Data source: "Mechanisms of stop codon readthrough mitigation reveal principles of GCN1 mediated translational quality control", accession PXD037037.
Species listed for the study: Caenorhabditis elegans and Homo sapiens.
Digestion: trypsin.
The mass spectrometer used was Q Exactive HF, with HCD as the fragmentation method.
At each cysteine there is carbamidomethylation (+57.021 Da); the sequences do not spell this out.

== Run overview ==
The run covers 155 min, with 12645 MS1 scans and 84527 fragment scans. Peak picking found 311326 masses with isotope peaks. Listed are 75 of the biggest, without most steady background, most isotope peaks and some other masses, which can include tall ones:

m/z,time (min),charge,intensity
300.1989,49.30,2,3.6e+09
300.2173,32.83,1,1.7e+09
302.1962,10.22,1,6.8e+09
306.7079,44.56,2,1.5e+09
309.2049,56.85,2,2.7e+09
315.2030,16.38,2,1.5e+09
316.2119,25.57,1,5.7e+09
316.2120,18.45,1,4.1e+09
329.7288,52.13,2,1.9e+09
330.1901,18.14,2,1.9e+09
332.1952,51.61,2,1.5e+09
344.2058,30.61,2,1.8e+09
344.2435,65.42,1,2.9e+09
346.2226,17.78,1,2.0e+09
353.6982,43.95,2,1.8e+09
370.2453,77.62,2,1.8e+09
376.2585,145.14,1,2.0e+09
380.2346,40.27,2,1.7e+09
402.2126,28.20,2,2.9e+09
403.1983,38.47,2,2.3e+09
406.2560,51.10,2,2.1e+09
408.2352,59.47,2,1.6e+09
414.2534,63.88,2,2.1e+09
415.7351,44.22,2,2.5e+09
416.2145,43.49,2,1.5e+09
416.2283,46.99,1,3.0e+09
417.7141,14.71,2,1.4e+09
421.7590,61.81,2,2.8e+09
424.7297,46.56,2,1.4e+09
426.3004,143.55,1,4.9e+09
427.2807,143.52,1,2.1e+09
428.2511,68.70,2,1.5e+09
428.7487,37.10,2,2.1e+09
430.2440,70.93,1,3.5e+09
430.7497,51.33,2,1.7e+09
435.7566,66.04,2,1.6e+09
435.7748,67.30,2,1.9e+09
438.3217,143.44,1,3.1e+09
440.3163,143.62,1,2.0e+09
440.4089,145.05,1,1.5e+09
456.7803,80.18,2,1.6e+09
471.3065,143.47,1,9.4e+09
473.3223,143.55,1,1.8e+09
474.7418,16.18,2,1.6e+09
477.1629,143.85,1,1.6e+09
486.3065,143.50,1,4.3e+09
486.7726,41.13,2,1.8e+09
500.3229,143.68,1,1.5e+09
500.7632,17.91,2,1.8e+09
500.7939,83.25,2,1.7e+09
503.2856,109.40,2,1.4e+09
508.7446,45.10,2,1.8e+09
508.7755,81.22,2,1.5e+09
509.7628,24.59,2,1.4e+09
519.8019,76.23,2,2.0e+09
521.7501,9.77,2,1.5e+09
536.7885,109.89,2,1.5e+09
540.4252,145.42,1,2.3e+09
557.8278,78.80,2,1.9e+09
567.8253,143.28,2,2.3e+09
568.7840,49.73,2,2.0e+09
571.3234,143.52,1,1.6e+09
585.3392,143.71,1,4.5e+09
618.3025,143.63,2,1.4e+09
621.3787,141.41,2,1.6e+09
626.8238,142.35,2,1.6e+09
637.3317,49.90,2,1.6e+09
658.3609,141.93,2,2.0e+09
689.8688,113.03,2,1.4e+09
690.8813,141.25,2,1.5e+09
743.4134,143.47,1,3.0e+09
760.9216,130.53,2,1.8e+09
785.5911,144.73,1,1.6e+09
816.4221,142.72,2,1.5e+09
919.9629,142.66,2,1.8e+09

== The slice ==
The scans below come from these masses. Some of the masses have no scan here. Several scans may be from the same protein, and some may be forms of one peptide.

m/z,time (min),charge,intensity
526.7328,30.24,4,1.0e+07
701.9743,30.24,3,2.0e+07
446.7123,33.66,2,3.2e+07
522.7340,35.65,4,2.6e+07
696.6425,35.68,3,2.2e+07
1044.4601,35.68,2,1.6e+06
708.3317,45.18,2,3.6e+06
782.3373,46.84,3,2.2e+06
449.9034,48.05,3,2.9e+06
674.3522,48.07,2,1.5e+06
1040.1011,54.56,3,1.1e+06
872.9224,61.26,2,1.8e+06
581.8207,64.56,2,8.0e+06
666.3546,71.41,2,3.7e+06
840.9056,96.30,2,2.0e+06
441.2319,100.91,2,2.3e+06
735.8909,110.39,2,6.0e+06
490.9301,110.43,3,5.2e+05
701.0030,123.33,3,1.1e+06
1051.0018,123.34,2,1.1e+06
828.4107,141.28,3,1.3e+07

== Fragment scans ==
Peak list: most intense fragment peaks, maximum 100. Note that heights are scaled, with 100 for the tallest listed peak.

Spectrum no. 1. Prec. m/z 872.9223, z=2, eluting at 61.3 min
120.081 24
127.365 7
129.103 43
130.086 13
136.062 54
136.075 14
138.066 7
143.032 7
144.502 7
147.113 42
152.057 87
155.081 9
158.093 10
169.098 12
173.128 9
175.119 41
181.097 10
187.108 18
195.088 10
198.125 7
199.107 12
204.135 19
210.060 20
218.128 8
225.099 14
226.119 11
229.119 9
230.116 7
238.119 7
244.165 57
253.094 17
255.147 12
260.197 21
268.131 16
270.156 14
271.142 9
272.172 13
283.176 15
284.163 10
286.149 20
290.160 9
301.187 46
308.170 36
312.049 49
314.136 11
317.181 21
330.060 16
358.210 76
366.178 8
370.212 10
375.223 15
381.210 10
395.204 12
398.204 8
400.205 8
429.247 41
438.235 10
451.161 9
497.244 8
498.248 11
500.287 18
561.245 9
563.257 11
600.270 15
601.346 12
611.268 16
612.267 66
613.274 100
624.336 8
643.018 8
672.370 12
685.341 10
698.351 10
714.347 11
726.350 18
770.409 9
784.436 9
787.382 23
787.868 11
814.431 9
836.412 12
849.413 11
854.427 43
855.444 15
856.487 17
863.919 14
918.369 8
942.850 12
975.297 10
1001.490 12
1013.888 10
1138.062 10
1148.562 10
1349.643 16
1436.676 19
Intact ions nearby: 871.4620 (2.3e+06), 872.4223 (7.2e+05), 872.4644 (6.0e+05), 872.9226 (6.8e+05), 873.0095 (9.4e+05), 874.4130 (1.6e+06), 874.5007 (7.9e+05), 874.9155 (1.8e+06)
Interpreted peaks: 147.113: y1 +K; 204.135: y2 +G; 301.187: y3 +P; 358.210: y4 +G; 429.247: y5 +A; 500.287: y6 +A; 672.370: y8 +AT; 1001.490: y11 +DVD; 1148.562: y12 +F; 1349.643: y14 +NS; 1436.676: y15 +S; 308.170: b3 +LGH; 395.204: b4 +S; 129.103: y1-H2O; 130.086: y1-NH3; 187.108: y2-NH3; 283.176: y3-H2O; 284.163: y3-NH3; 290.160: b3-H2O; 563.257: b11-H2O^2; 863.919: parent-NH3^2; 226.119: int(AGP); 120.081: immonium F
Top hit: LGHSNSFDVDATAAGPGK via the M+1 peak
ID confidence: very strong, 99%

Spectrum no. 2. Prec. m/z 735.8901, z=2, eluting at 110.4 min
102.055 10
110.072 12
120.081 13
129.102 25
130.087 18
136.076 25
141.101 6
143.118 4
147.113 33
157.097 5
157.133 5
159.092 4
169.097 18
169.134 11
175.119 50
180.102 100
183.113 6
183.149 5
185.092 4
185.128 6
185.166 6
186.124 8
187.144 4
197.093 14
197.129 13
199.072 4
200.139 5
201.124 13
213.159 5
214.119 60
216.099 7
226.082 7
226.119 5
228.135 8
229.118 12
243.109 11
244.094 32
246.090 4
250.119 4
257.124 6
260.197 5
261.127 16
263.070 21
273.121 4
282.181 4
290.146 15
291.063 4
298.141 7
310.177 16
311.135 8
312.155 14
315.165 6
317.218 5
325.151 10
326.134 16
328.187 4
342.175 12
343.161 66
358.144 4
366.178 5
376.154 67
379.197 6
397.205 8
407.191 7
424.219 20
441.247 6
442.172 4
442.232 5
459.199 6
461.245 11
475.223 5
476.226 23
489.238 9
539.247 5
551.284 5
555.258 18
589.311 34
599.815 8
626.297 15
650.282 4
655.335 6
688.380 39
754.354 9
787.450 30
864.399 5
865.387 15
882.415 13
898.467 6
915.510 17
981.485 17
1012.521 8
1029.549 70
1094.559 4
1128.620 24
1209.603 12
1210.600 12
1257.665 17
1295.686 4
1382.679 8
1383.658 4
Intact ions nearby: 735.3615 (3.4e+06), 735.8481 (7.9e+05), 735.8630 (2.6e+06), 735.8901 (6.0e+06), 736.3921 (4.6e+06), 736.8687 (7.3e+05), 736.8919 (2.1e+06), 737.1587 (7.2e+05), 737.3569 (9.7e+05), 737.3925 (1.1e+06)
Interpreted peaks: 175.119: y1 +R; 290.146: y2 +D; 476.226: y3 +W; 589.311: y4 +L; 688.380: y5 +V; 787.450: y6 +V; 915.510: y7 +Q; 1029.549: y8 +N; 1128.620: y9 +V; 1257.665: y10 +E; 214.119: b2 +VN; 343.161: b3 +E; 442.232: b4 +V; 273.121: y2-NH3; 459.199: y3-NH3; 1012.521: y8-NH3; 197.093: b2-NH3; 325.151: b3-H2O; 326.134: b3-NH3; 424.219: b4-H2O; 539.247: b5-NH3; 186.124: a2; 315.165: a3; 342.175: int(VNQ); 441.247: int(VNQV); 102.055: immonium E; 159.092: immonium W
Top hit: VNEVNQVVLWDR
ID confidence: very strong, 99%
Likely co-fragmented peptide: LM(ox)DLVQQAMNYK (2+), giving 147.113: y1; 261.127: b2; 310.177: y2; 376.154: b3; 489.238: b4; 555.258: y4; 626.297: y5; 754.354: y6; 882.415: y7; 981.485: y8; 1209.603: y10

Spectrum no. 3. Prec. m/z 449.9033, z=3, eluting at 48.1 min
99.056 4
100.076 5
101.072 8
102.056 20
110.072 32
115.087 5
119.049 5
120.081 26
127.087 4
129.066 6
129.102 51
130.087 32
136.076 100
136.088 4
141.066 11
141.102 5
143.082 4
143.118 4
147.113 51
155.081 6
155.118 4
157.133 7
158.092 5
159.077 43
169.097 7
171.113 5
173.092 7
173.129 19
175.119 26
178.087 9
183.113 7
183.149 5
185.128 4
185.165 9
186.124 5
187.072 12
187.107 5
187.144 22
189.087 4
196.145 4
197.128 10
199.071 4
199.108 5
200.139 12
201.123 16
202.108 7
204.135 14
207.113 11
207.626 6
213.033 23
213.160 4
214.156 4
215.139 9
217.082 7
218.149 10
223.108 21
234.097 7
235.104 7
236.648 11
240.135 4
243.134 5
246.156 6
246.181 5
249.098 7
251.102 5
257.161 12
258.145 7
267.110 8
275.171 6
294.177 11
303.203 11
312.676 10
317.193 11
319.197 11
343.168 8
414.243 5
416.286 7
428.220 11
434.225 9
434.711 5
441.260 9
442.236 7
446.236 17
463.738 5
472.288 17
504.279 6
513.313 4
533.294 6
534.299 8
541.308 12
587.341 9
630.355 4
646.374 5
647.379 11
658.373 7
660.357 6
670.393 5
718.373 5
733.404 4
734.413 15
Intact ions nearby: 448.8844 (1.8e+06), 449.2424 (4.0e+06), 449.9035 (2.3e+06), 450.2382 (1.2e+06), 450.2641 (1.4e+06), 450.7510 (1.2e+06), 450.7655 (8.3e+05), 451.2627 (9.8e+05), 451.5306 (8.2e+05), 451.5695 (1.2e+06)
Interpreted peaks: 147.113: y1 +K; 246.181: y2 +V; 303.203: y3 +G; 416.286: y4 +I; 660.357: y6 +DE; 187.072: b2 +AD; 343.168: b3 +R; 442.236: b4 +V; 541.308: b5 +V; 129.102: y1-H2O; 130.087: y1-NH3; 159.077: a2; 414.243: a4; 513.313: a5; 102.056: immonium E
Top hit: ADRVVM(ox)DEIGVK
ID confidence: very strong, 99%
Likely co-fragmented peptide: YSIVDTAK (2+), giving 218.149: y2; 251.102: b2; 319.197: y3; 434.225: y4; 533.294: y5; 646.374: y6; 733.404: y7

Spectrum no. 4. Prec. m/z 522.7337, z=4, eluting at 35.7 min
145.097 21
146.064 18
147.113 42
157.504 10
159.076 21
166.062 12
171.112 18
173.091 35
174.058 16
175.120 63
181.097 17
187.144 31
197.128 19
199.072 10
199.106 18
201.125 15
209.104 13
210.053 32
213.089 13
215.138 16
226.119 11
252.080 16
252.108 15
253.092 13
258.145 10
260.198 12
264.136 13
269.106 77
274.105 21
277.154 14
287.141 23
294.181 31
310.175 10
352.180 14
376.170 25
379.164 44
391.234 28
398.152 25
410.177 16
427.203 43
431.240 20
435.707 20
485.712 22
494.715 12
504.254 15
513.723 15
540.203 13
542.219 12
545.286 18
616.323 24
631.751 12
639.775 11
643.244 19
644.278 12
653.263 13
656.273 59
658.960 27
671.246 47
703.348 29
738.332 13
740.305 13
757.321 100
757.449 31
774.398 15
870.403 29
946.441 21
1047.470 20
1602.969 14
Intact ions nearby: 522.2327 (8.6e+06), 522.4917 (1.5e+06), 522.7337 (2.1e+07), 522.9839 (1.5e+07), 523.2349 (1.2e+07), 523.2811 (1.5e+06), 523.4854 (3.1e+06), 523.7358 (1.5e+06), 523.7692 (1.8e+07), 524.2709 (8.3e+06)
Interpreted peaks: 147.113: y1 +K; 294.181: y2 +F; 431.240: y3 +H; 545.286: y4 +N; 616.323: y5 +A; 703.348: y6 +S; 352.180: y6^2; 774.398: y7 +A; 946.441: y9 +GD; 1047.470: y10 +T; 269.106: b2 +MH; 398.152: b3 +E; 671.246: b6 +SGE; 277.154: y2-NH3; 274.105: int(ESG); 410.177: int(SANH)
Top hit: MHESGEPTTATGDASANHFK
ID confidence: very strong, 99%

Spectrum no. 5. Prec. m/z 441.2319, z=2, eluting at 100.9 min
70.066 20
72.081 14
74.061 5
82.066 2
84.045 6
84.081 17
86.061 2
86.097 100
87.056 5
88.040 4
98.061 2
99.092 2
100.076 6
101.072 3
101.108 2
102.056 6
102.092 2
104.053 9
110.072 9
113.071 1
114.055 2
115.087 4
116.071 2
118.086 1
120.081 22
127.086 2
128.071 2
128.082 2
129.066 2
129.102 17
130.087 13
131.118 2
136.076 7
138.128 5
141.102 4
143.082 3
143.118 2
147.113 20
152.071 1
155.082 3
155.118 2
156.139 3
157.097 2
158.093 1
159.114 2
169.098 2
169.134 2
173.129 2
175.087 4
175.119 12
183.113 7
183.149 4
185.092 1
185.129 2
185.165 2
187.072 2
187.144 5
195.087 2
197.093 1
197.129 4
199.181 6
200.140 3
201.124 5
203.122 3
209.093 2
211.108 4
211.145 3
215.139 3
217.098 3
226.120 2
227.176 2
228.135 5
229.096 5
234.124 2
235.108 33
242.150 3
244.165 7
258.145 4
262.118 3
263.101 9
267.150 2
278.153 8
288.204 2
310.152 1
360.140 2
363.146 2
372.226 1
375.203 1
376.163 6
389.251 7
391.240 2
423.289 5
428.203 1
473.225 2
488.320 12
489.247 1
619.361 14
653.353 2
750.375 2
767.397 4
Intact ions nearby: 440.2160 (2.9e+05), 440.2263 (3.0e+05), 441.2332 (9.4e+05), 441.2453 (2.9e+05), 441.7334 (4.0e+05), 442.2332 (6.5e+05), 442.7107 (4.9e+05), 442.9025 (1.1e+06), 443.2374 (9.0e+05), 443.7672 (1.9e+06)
Interpreted peaks: 175.119: y1 +R; 288.204: y2 +I; 389.251: y3 +T; 488.320: y4 +V; 619.361: y5 +M; 263.101: b2 +DF; 158.093: y1-NH3; 372.226: y3-NH3; 375.203: y6-NH3^2; 88.040: a1; 235.108: a2; 173.129: int(VT-CO); 183.113: int(VT-H2O); 187.144: int(TI-CO); 197.129: int(TI-H2O); 201.124: int(VT); 215.139: int(TI); 72.081: immonium V; 74.061: immonium T; 86.097: immonium L/I; 104.053: immonium M; 120.081: immonium F
Top hit: DFMVTIR
ID confidence: strong, 90%

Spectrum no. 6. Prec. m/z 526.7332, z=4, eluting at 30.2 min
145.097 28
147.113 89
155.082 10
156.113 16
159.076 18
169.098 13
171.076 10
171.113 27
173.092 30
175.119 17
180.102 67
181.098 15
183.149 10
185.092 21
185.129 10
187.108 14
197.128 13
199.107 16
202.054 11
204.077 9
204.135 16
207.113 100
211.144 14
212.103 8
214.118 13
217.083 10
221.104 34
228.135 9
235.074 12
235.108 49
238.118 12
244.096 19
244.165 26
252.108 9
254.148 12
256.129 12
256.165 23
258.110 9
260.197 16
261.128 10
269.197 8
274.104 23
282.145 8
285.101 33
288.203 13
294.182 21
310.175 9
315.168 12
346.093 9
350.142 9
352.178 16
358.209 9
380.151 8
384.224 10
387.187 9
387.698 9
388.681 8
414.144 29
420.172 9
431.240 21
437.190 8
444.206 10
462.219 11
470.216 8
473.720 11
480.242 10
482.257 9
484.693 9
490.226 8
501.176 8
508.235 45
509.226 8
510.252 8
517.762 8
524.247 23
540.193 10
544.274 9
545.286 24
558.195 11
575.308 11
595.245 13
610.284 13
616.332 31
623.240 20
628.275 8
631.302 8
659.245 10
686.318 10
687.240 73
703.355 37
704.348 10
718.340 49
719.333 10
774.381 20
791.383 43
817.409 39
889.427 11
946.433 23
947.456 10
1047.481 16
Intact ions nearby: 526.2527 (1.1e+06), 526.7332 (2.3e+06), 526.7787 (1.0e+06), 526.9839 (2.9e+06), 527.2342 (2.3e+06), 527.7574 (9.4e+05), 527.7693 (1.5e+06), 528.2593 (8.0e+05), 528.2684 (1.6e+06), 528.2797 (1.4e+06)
Compared with scan 4, the neutral mass is about 16.00 Da heavier. The peaks in common include scan 4's y3, y4, y5, y6, y6^2, y7, y9 and y10. Moved by the same mass: that scan's b2 to 285.101, b3 to 414.144, b6 to 687.240.
Interpreted peaks: 147.113: y1 +K; 294.182: y2 +F; 431.240: y3 +H; 545.286: y4 +N; 616.332: y5 +A; 703.355: y6 +S; 352.178: y6^2; 774.381: y7 +A; 387.698: y7^2; 889.427: y8 +D; 946.433: y9 +G; 473.720: y9^2; 1047.481: y10 +T; 524.247: y10^2; 610.284: y12^2 +TA; 285.101: b2 +M(ox)H; 414.144: b3 +E; 501.176: b4 +S; 558.195: b5 +G; 687.240: b6 +E; 686.318: y6-NH3; 221.104: b2-CH4SO; 540.193: b5-H2O; 623.240: b6-CH4SO; 484.693: b9-H2O^2; 659.245: a6; 274.104: int(ESG); 470.216: int(ANHF)
Top hit: M(ox)HESGEPTTATGDASANHFK
ID confidence: very strong, 99%

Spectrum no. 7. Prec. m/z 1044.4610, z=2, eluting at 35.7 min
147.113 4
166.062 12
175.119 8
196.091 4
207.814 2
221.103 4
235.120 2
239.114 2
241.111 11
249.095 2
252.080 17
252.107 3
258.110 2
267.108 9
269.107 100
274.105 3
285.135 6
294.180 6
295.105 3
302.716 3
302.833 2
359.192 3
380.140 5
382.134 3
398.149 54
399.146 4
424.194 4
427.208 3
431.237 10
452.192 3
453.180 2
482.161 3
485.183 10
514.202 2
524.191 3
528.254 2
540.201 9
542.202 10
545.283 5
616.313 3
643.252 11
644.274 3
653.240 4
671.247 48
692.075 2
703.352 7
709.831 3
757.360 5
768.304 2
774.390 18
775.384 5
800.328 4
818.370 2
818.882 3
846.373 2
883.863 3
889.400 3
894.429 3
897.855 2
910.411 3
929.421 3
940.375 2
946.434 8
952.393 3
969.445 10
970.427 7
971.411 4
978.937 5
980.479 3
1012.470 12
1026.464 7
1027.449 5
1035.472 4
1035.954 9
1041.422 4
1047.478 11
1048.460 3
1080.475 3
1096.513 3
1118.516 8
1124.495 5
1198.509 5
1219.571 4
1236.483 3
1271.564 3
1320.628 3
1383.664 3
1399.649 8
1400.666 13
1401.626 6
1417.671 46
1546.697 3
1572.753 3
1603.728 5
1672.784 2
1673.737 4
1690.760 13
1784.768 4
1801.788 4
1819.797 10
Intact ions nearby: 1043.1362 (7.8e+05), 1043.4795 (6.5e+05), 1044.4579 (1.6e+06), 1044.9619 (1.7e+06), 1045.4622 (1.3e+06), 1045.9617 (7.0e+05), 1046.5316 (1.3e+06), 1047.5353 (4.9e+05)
Same neutral mass as scan 4, at another charge and at about the same time. The peaks in common include scan 4's y2, y3, y4, y5, y6, y7, y9 and y10.
Interpreted peaks: 147.113: y1 +K; 294.180: y2 +F; 431.237: y3 +H; 545.283: y4 +N; 616.313: y5 +A; 703.352: y6 +S; 774.390: y7 +A; 889.400: y8 +D; 946.434: y9 +G; 1047.478: y10 +T; 1118.516: y11 +A; 1219.571: y12 +T; 1320.628: y13 +T; 1417.671: y14 +P; 1546.697: y15 +E; 1603.728: y16 +G; 1690.760: y17 +S; 1819.797: y18 +E; 910.411: y18^2; 978.937: y19^2 +H; 269.107: b2 +MH; 398.149: b3 +E; 485.183: b4 +S; 542.202: b5 +G; 671.247: b6 +E; 768.304: b7 +P; 1041.422: b10 +TTA; 897.855: b18^2; 971.411: b19^2 +F; 528.254: y4-NH3; 757.360: y7-NH3; 929.421: y9-NH3; 1399.649: y14-H2O; 1400.666: y14-NH3; 1672.784: y17-H2O; 1673.737: y17-NH3; 1801.788: y18-H2O; 970.427: y19-NH3^2; 380.140: b3-H2O; 524.191: b5-H2O; 653.240: b6-H2O; 952.393: b9-H2O; 241.111: a2; 643.252: a6; 1035.472: parent-H2O^2; 1035.954: parent-NH3^2; 239.114: int(HE-CO); 252.107: int(NH); 267.108: int(HE); 274.105: int(ESG); 285.135: int(HF)
Top hit: MHESGEPTTATGDASANHFK
ID confidence: very strong, 99%

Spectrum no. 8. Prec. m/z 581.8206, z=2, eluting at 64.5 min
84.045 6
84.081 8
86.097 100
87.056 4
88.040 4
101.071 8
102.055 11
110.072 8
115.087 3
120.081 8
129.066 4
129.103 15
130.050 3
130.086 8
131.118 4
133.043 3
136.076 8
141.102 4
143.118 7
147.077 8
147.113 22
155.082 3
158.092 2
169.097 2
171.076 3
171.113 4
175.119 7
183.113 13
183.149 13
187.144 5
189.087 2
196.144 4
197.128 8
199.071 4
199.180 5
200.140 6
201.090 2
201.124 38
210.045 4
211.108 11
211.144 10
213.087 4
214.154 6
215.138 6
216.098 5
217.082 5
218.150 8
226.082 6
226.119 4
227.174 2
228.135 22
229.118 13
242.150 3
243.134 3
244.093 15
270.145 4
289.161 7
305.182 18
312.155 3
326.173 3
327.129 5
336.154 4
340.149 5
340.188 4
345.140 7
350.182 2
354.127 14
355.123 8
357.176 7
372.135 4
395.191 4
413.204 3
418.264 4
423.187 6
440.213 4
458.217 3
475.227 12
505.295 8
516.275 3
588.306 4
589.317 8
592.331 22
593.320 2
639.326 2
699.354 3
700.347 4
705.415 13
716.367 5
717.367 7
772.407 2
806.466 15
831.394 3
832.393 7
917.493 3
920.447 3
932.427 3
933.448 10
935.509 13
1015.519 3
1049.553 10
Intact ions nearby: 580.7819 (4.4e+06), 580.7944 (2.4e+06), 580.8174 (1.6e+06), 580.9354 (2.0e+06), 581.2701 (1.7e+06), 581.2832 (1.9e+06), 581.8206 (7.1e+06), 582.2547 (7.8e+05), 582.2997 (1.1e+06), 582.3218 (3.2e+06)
Interpreted peaks: 147.113: y1 +K; 218.150: y2 +A; 305.182: y3 +S; 418.264: y4 +I; 505.295: y5 +S; 592.331: y6 +S; 705.415: y7 +L; 806.466: y8 +T; 935.509: y9 +E; 1049.553: y10 +N; 228.135: b2 +IN; 357.176: b3 +E; 458.217: b4 +T; 129.103: y1-H2O; 130.086: y1-NH3; 201.124: y2-NH3; 917.493: y9-H2O; 516.275: y10-H2O^2; 211.108: b2-NH3; 340.149: b3-NH3; 440.213: b4-H2O; 200.140: a2; 187.144: int(TL-CO); 197.128: int(TL-H2O); 215.138: int(TL); 216.098: int(NE-CO); 226.082: int(NE-H2O); 244.093: int(NE); 327.129: int(NET-H2O); 345.140: int(NET); 84.045: immonium E-H2O; 84.081: immonium K-NH3; 86.097: immonium L/I; 87.056: immonium N; 102.055: immonium E
Top hit: INETLSSISAK
ID confidence: very strong, 99%
Likely co-fragmented peptide: DLTDQLGEGGR (2+), giving 175.119: y1; 229.118: b2; 289.161: y3; 475.227: y5; 588.306: y6; 716.367: y7; 831.394: y8

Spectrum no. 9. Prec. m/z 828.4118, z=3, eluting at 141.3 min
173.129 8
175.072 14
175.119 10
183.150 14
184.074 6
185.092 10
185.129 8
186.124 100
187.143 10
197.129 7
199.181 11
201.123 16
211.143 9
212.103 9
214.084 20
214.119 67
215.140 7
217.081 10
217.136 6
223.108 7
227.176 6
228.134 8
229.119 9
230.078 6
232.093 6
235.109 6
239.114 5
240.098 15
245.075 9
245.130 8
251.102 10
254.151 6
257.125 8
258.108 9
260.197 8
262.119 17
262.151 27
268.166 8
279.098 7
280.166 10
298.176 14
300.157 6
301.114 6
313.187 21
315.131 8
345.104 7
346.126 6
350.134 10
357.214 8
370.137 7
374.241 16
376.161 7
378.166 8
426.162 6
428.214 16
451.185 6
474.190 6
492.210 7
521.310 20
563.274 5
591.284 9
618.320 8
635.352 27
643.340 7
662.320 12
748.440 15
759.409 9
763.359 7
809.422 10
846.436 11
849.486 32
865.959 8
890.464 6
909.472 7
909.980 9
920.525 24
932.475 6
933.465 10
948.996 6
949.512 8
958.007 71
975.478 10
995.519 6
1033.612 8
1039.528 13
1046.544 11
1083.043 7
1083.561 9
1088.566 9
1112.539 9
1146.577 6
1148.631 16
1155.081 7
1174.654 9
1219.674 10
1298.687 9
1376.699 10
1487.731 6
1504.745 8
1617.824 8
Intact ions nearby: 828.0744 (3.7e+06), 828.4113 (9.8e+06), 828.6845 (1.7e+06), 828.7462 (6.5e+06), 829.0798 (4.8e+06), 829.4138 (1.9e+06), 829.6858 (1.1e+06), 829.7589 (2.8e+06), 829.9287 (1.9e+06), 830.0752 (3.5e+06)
Interpreted peaks: 260.197: y2 +LK; 374.241: y3 +N; 521.310: y4 +F; 635.352: y5 +N; 748.440: y6 +L; 849.486: y7 +T; 920.525: y8 +A; 1033.612: y9 +L; 1148.631: y10 +D; 1219.674: y11 +A; 214.119: b2 +NV; 313.187: b3 +V; 428.214: b4 +D; 591.284: b5 +Y; 662.320: b6 +A; 763.359: b7 +T; 357.214: y3-NH3; 618.320: y5-NH3; 186.124: a2; 300.157: int(ADL); 315.131: int(QAD); 346.126: int(TDE); 350.134: int(DYA); 376.161: int(NFN); 378.166: int(VDY); 451.185: int(DYAT)
Top hit: NVVDYATDEQQADLATLNFNLK via the M+1 peak
ID confidence: very strong, 99%

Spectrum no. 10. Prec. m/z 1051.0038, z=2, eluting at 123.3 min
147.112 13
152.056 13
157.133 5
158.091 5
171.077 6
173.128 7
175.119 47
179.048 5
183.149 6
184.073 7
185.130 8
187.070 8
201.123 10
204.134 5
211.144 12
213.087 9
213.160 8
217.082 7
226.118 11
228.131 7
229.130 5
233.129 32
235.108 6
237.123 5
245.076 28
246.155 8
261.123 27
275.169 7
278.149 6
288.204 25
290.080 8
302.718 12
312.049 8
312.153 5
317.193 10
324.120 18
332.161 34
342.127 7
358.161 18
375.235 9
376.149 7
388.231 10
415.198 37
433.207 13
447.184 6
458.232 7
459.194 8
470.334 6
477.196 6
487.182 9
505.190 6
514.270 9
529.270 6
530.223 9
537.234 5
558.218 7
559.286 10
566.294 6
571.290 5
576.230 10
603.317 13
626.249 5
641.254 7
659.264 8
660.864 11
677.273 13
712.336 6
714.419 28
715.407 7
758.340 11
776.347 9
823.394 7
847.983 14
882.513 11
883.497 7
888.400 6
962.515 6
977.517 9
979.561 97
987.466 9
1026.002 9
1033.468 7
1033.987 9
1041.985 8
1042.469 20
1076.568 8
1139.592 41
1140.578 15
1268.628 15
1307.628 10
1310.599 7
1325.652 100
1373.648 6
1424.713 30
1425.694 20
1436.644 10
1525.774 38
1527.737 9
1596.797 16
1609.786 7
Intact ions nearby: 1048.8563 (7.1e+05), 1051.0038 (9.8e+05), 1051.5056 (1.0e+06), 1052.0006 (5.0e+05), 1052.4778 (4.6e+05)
Interpreted peaks: 175.119: y1 +R; 288.204: y2 +L; 375.235: y3 +S; 714.419: y6 +PEI; 882.513: y8 +PA; 979.561: y9 +P; 1139.592: y10 +C; 1268.628: y11 +E; 1325.652: y12 +G; 1424.713: y13 +V; 1525.774: y14 +T; 1596.797: y15 +A; 245.076: b2 +ED; 342.127: b3 +P; 505.190: b4 +Y; 576.230: b5 +A; 677.273: b6 +T; 776.347: b7 +V; 158.091: y1-NH3; 962.515: y9-NH3; 1307.628: y12-H2O; 324.120: b3-H2O; 487.182: b4-H2O; 558.218: b5-H2O; 659.264: b6-H2O; 758.340: b7-H2O; 217.082: a2; 477.196: a4; 1041.985: parent-H2O^2; 1042.469: parent-NH3^2; 173.128: int(TV-CO); 187.070: int(GE); 201.123: int(TV); 213.087: int(DP); 233.129: int(PY-CO); 235.108: int(YA); 261.123: int(PY); 290.080: int(EC); 332.161: int(PYA); 376.149: int(DPY); 433.207: int(PYAT)
Top hit: EDPYATVGECPPAPEISLR
ID confidence: very strong, 99%

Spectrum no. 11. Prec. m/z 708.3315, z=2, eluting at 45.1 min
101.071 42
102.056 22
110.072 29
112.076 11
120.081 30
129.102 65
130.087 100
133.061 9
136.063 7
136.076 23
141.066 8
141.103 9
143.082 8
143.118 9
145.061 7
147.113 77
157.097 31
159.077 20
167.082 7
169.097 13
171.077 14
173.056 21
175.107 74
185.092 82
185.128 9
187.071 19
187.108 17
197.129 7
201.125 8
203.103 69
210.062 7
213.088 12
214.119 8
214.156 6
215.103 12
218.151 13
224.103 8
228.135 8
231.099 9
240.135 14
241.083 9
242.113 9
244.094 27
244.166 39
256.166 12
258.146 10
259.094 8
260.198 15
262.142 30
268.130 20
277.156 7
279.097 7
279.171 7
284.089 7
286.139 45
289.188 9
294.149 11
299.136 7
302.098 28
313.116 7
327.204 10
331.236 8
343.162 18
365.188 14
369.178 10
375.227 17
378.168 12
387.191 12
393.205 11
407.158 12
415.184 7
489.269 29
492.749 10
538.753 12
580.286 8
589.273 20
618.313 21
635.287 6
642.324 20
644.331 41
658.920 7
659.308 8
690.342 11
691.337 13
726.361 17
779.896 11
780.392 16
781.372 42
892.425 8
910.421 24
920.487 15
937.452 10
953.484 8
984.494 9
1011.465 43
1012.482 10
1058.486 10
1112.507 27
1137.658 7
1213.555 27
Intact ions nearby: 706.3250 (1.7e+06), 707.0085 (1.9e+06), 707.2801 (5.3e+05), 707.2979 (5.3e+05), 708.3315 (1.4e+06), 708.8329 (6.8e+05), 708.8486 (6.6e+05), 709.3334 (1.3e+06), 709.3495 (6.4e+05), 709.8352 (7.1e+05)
Interpreted peaks: 147.113: y1 +K; 262.142: y2 +D; 375.227: y3 +I; 489.269: y4 +N; 618.313: y5 +E; 781.372: y6 +Y; 910.421: y7 +E; 1011.465: y8 +T; 1112.507: y9 +T; 1213.555: y10 +T; 203.103: b2 +TT; 635.287: b6; 129.102: y1-H2O; 130.087: y1-NH3; 185.092: b2-H2O; 286.139: b3-H2O; 387.191: b4-H2O; 175.107: a2; 343.162: int(NID); 407.158: int(YEN); 102.056: immonium E; 136.076: immonium Y
Top hit: TTTTTEYENIDK
ID confidence: very strong, 99%

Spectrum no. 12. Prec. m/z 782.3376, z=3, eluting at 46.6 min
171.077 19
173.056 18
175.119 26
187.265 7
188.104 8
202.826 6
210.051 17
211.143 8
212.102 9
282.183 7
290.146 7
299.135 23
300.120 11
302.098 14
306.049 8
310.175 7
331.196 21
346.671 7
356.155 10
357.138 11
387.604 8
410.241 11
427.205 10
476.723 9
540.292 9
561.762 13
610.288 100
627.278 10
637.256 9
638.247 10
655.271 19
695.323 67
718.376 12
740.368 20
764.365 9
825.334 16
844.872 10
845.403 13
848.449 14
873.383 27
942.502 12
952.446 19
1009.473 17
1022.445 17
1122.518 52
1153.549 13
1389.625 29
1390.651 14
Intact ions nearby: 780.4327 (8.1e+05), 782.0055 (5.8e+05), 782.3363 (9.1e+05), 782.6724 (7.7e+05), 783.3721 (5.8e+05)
Interpreted peaks: 175.119: y1 +R; 290.146: y2 +D; 427.205: y3 +H; 540.292: y4 +L; 740.368: y6 +AE; 952.446: y8 +PD; 476.723: y8^2; 1009.473: y9 +G; 1122.518: y10 +P(ox); 561.762: y10^2; 610.288: y11^2 +P; 1389.625: y13 +P(ox)G; 695.323: y13^2; 844.872: y16^2 +P(ox)GE; 873.383: y17^2 +G; 1022.445: y20^2 +P(ox)GQ; 173.056: b2 +DG; 302.098: b3 +E; 171.077: int(P(ox)G); 299.135: int(P(ox)GQ); 300.120: int(GEP(ox)); 356.155: int(P(ox)GQG); 357.138: int(GEP(ox)G)
Top hit: DGEP(ox)GQGP(ox)GEP(ox)GPP(ox)GPDAELHDR
ID confidence: moderate, 70%

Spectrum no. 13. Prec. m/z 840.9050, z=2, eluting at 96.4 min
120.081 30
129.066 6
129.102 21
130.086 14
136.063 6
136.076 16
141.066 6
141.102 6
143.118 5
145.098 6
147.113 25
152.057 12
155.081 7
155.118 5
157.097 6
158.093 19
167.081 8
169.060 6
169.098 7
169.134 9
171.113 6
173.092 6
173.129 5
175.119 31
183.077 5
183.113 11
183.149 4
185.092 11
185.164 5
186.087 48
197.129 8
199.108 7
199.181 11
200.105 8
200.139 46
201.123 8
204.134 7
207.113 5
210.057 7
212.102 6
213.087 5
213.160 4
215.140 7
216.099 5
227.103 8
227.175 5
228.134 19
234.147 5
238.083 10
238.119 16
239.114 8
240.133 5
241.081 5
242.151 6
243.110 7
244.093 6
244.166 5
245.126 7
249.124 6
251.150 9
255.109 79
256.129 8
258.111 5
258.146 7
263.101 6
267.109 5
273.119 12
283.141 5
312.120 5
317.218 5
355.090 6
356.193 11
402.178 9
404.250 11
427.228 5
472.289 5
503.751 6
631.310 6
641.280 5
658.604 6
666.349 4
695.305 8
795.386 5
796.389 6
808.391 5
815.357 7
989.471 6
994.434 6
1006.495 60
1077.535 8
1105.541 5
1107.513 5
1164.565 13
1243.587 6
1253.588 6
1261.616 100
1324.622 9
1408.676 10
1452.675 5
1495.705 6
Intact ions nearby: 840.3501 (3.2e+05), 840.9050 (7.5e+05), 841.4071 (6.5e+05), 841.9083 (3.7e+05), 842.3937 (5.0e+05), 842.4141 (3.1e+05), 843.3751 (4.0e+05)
Interpreted peaks: 175.119: y1 +R; 695.305: y5; 808.391: y6 +I; 1006.495: y8 +PT; 503.751: y8^2; 1077.535: y9 +A; 1164.565: y10 +S; 1261.616: y11 +P; 631.310: y11^2; 1408.676: y12 +F; 1495.705: y13 +S; 186.087: b2 +NA; 273.119: b3 +S; 989.471: y8-NH3; 169.060: b2-NH3; 255.109: b3-H2O; 402.178: b4-H2O; 158.093: a2; 245.126: a3; 141.102: int(AP-CO); 157.097: int(PS-CO); 167.081: int(PS-H2O); 169.098: int(AP); 171.113: int(PT-CO); 185.092: int(PS); 197.129: int(TI-H2O); 199.108: int(PT); 200.139: int(IN-CO); 215.140: int(TI); 216.099: int(NE-CO); 228.134: int(IN); 238.119: int(PSA-H2O); 244.093: int(NE); 256.129: int(PSA); 120.081: immonium F; 136.076: immonium Y
Top hit: NASFPSAPTINYNER
ID confidence: very strong, 99%

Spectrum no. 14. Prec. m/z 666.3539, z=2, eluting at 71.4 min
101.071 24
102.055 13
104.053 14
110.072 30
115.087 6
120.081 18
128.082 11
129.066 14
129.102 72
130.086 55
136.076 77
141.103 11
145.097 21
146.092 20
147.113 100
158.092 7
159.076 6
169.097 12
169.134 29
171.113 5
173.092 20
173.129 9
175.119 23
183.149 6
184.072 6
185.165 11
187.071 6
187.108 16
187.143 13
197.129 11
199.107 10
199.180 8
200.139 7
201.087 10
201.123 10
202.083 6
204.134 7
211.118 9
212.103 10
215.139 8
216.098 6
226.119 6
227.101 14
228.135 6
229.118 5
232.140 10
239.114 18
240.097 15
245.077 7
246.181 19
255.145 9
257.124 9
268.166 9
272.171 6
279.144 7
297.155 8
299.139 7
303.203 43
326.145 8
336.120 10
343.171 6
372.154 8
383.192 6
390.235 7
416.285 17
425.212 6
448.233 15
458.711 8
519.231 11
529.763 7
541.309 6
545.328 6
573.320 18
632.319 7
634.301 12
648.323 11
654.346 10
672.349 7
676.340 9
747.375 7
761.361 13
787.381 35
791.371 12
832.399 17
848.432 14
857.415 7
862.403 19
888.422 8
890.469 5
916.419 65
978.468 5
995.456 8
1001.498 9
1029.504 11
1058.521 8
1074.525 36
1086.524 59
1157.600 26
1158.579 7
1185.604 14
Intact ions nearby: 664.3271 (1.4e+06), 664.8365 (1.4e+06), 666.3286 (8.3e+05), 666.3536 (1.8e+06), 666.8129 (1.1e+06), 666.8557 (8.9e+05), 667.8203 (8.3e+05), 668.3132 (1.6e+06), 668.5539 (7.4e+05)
Compared with scan 3, the neutral mass is about 15.99 Da lighter. Shared peaks include scan 3's b2, b3, b5, y1, y2, y3 and y4.
Interpreted peaks: 147.113: y1 +K; 246.181: y2 +V; 303.203: y3 +G; 416.285: y4 +I; 545.328: y5 +E; 890.469: y8 +VMD; 573.320: y10^2 +RV; 187.071: b2 +AD; 343.171: b3 +R; 541.309: b5 +VV; 672.349: b6 +M; 787.381: b7 +D; 916.419: b8 +E; 458.711: b8^2; 1029.504: b9 +I; 1086.524: b10 +G; 1185.604: b11 +V; 129.102: y1-H2O; 130.086: y1-NH3; 326.145: b3-NH3; 425.212: b4-NH3; 654.346: b6-H2O; 159.076: a2; 888.422: a8; 1157.600: a11; 102.055: immonium E; 104.053: immonium M
Top hit: ADRVVMDEIGVK
ID confidence: very strong, 99%

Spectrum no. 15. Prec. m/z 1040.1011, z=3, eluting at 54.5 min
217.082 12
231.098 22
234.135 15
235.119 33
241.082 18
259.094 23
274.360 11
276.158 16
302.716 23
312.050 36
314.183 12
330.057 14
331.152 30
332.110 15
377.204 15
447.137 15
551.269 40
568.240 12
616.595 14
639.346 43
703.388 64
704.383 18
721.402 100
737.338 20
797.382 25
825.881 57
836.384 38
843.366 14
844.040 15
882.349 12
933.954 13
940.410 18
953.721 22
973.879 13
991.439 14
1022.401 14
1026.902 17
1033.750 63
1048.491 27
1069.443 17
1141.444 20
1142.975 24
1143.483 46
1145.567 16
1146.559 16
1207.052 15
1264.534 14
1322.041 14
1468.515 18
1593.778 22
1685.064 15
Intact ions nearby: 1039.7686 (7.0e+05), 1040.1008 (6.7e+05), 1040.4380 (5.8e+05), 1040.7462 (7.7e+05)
Interpreted peaks: 276.158: y2 +EK; 377.204: y3 +T; 551.269: y5 +SS; 737.338: y7 +AD; 836.384: y8 +V; 1048.491: y10 +PD; 825.881: y15^2; 940.410: y17^2 +ND; 1069.443: y19^2 +EE; 1142.975: y20^2 +F; 1207.052: y21^2 +K; 1264.534: y22^2 +D; 1322.041: y23^2 +D; 259.094: b2 +EE; 1141.444: b19^2; 241.082: b2-H2O; 1026.902: b17-NH3^2; 231.098: a2; 1033.750: parent-H2O^3; 332.110: int(TDD); 447.137: int(TDDD); 1143.483: y20^2 iso1
Top hit: EETDDDKFEENDERESTPDVADSSTEK via the M+1 peak
ID confidence: very strong, 99%

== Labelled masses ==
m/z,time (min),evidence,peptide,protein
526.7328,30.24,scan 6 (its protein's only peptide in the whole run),M(ox)HESGEPTTATGDASANHFK,Mitochondrial ornithine transporter 1 (Q10050) (rests on one peptide)
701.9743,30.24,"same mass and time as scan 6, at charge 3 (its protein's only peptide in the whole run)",M(ox)HESGEPTTATGDASANHFK,Mitochondrial ornithine transporter 1 (Q10050) (rests on one peptide)
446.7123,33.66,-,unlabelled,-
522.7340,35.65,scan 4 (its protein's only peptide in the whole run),MHESGEPTTATGDASANHFK,Mitochondrial ornithine transporter 1 (Q10050) (rests on one peptide)
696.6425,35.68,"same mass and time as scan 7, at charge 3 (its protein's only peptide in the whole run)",MHESGEPTTATGDASANHFK,Mitochondrial ornithine transporter 1 (Q10050) (rests on one peptide)
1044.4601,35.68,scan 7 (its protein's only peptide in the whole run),MHESGEPTTATGDASANHFK,Mitochondrial ornithine transporter 1 (Q10050) (rests on one peptide)
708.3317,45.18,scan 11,TTTTTEYENIDK,fln-2
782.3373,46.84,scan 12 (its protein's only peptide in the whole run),DGEP(ox)GQGP(ox)GEP(ox)GPP(ox)GPDAELHDR (uncertain),"col-48, if the peptide is right (rests on one peptide)"
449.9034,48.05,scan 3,ADRVVM(ox)DEIGVK,spcs-3
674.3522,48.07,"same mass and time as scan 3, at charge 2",ADRVVM(ox)DEIGVK,spcs-3
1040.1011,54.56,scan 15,EETDDDKFEENDERESTPDVADSSTEK via the M+1 peak,ifg-1
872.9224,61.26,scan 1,LGHSNSFDVDATAAGPGK via the M+1 peak,fln-2
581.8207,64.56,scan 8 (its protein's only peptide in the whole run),INETLSSISAK,Flocculation protein FLO11-like (P91481) (rests on one peptide)
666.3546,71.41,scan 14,ADRVVMDEIGVK,spcs-3
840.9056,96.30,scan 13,NASFPSAPTINYNER,fln-2
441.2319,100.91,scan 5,DFMVTIR,ifg-1
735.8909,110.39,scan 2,VNEVNQVVLWDR,spcs-3
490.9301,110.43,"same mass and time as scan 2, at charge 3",VNEVNQVVLWDR,spcs-3
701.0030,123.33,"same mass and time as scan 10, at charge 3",EDPYATVGECPPAPEISLR,fln-2
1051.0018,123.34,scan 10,EDPYATVGECPPAPEISLR,fln-2
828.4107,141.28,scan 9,NVVDYATDEQQADLATLNFNLK via the M+1 peak,spcs-3

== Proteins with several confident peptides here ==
- Scans 1, 10, 11 and 13: 4 peptides of Calponin-homology (CH) domain-containing protein (fln-2, A0A4V0IK09). These scans cover residues 1495-1506, 1607-1621, 1667-1685 and 2785-2802 of its 3257 residues.
- Scans 2, 3, 9 and 14: 3 peptides of Signal peptidase complex subunit 3 (spcs-3, P34525). These scans cover residues 50-71, 97-108 and 113-124 of its 180 residues.
- Scans 5 and 15: 2 peptides of MIF4G domain-containing protein (ifg-1, A0A486WX07). These scans cover residues 317-343 and 393-399 of its 1160 residues.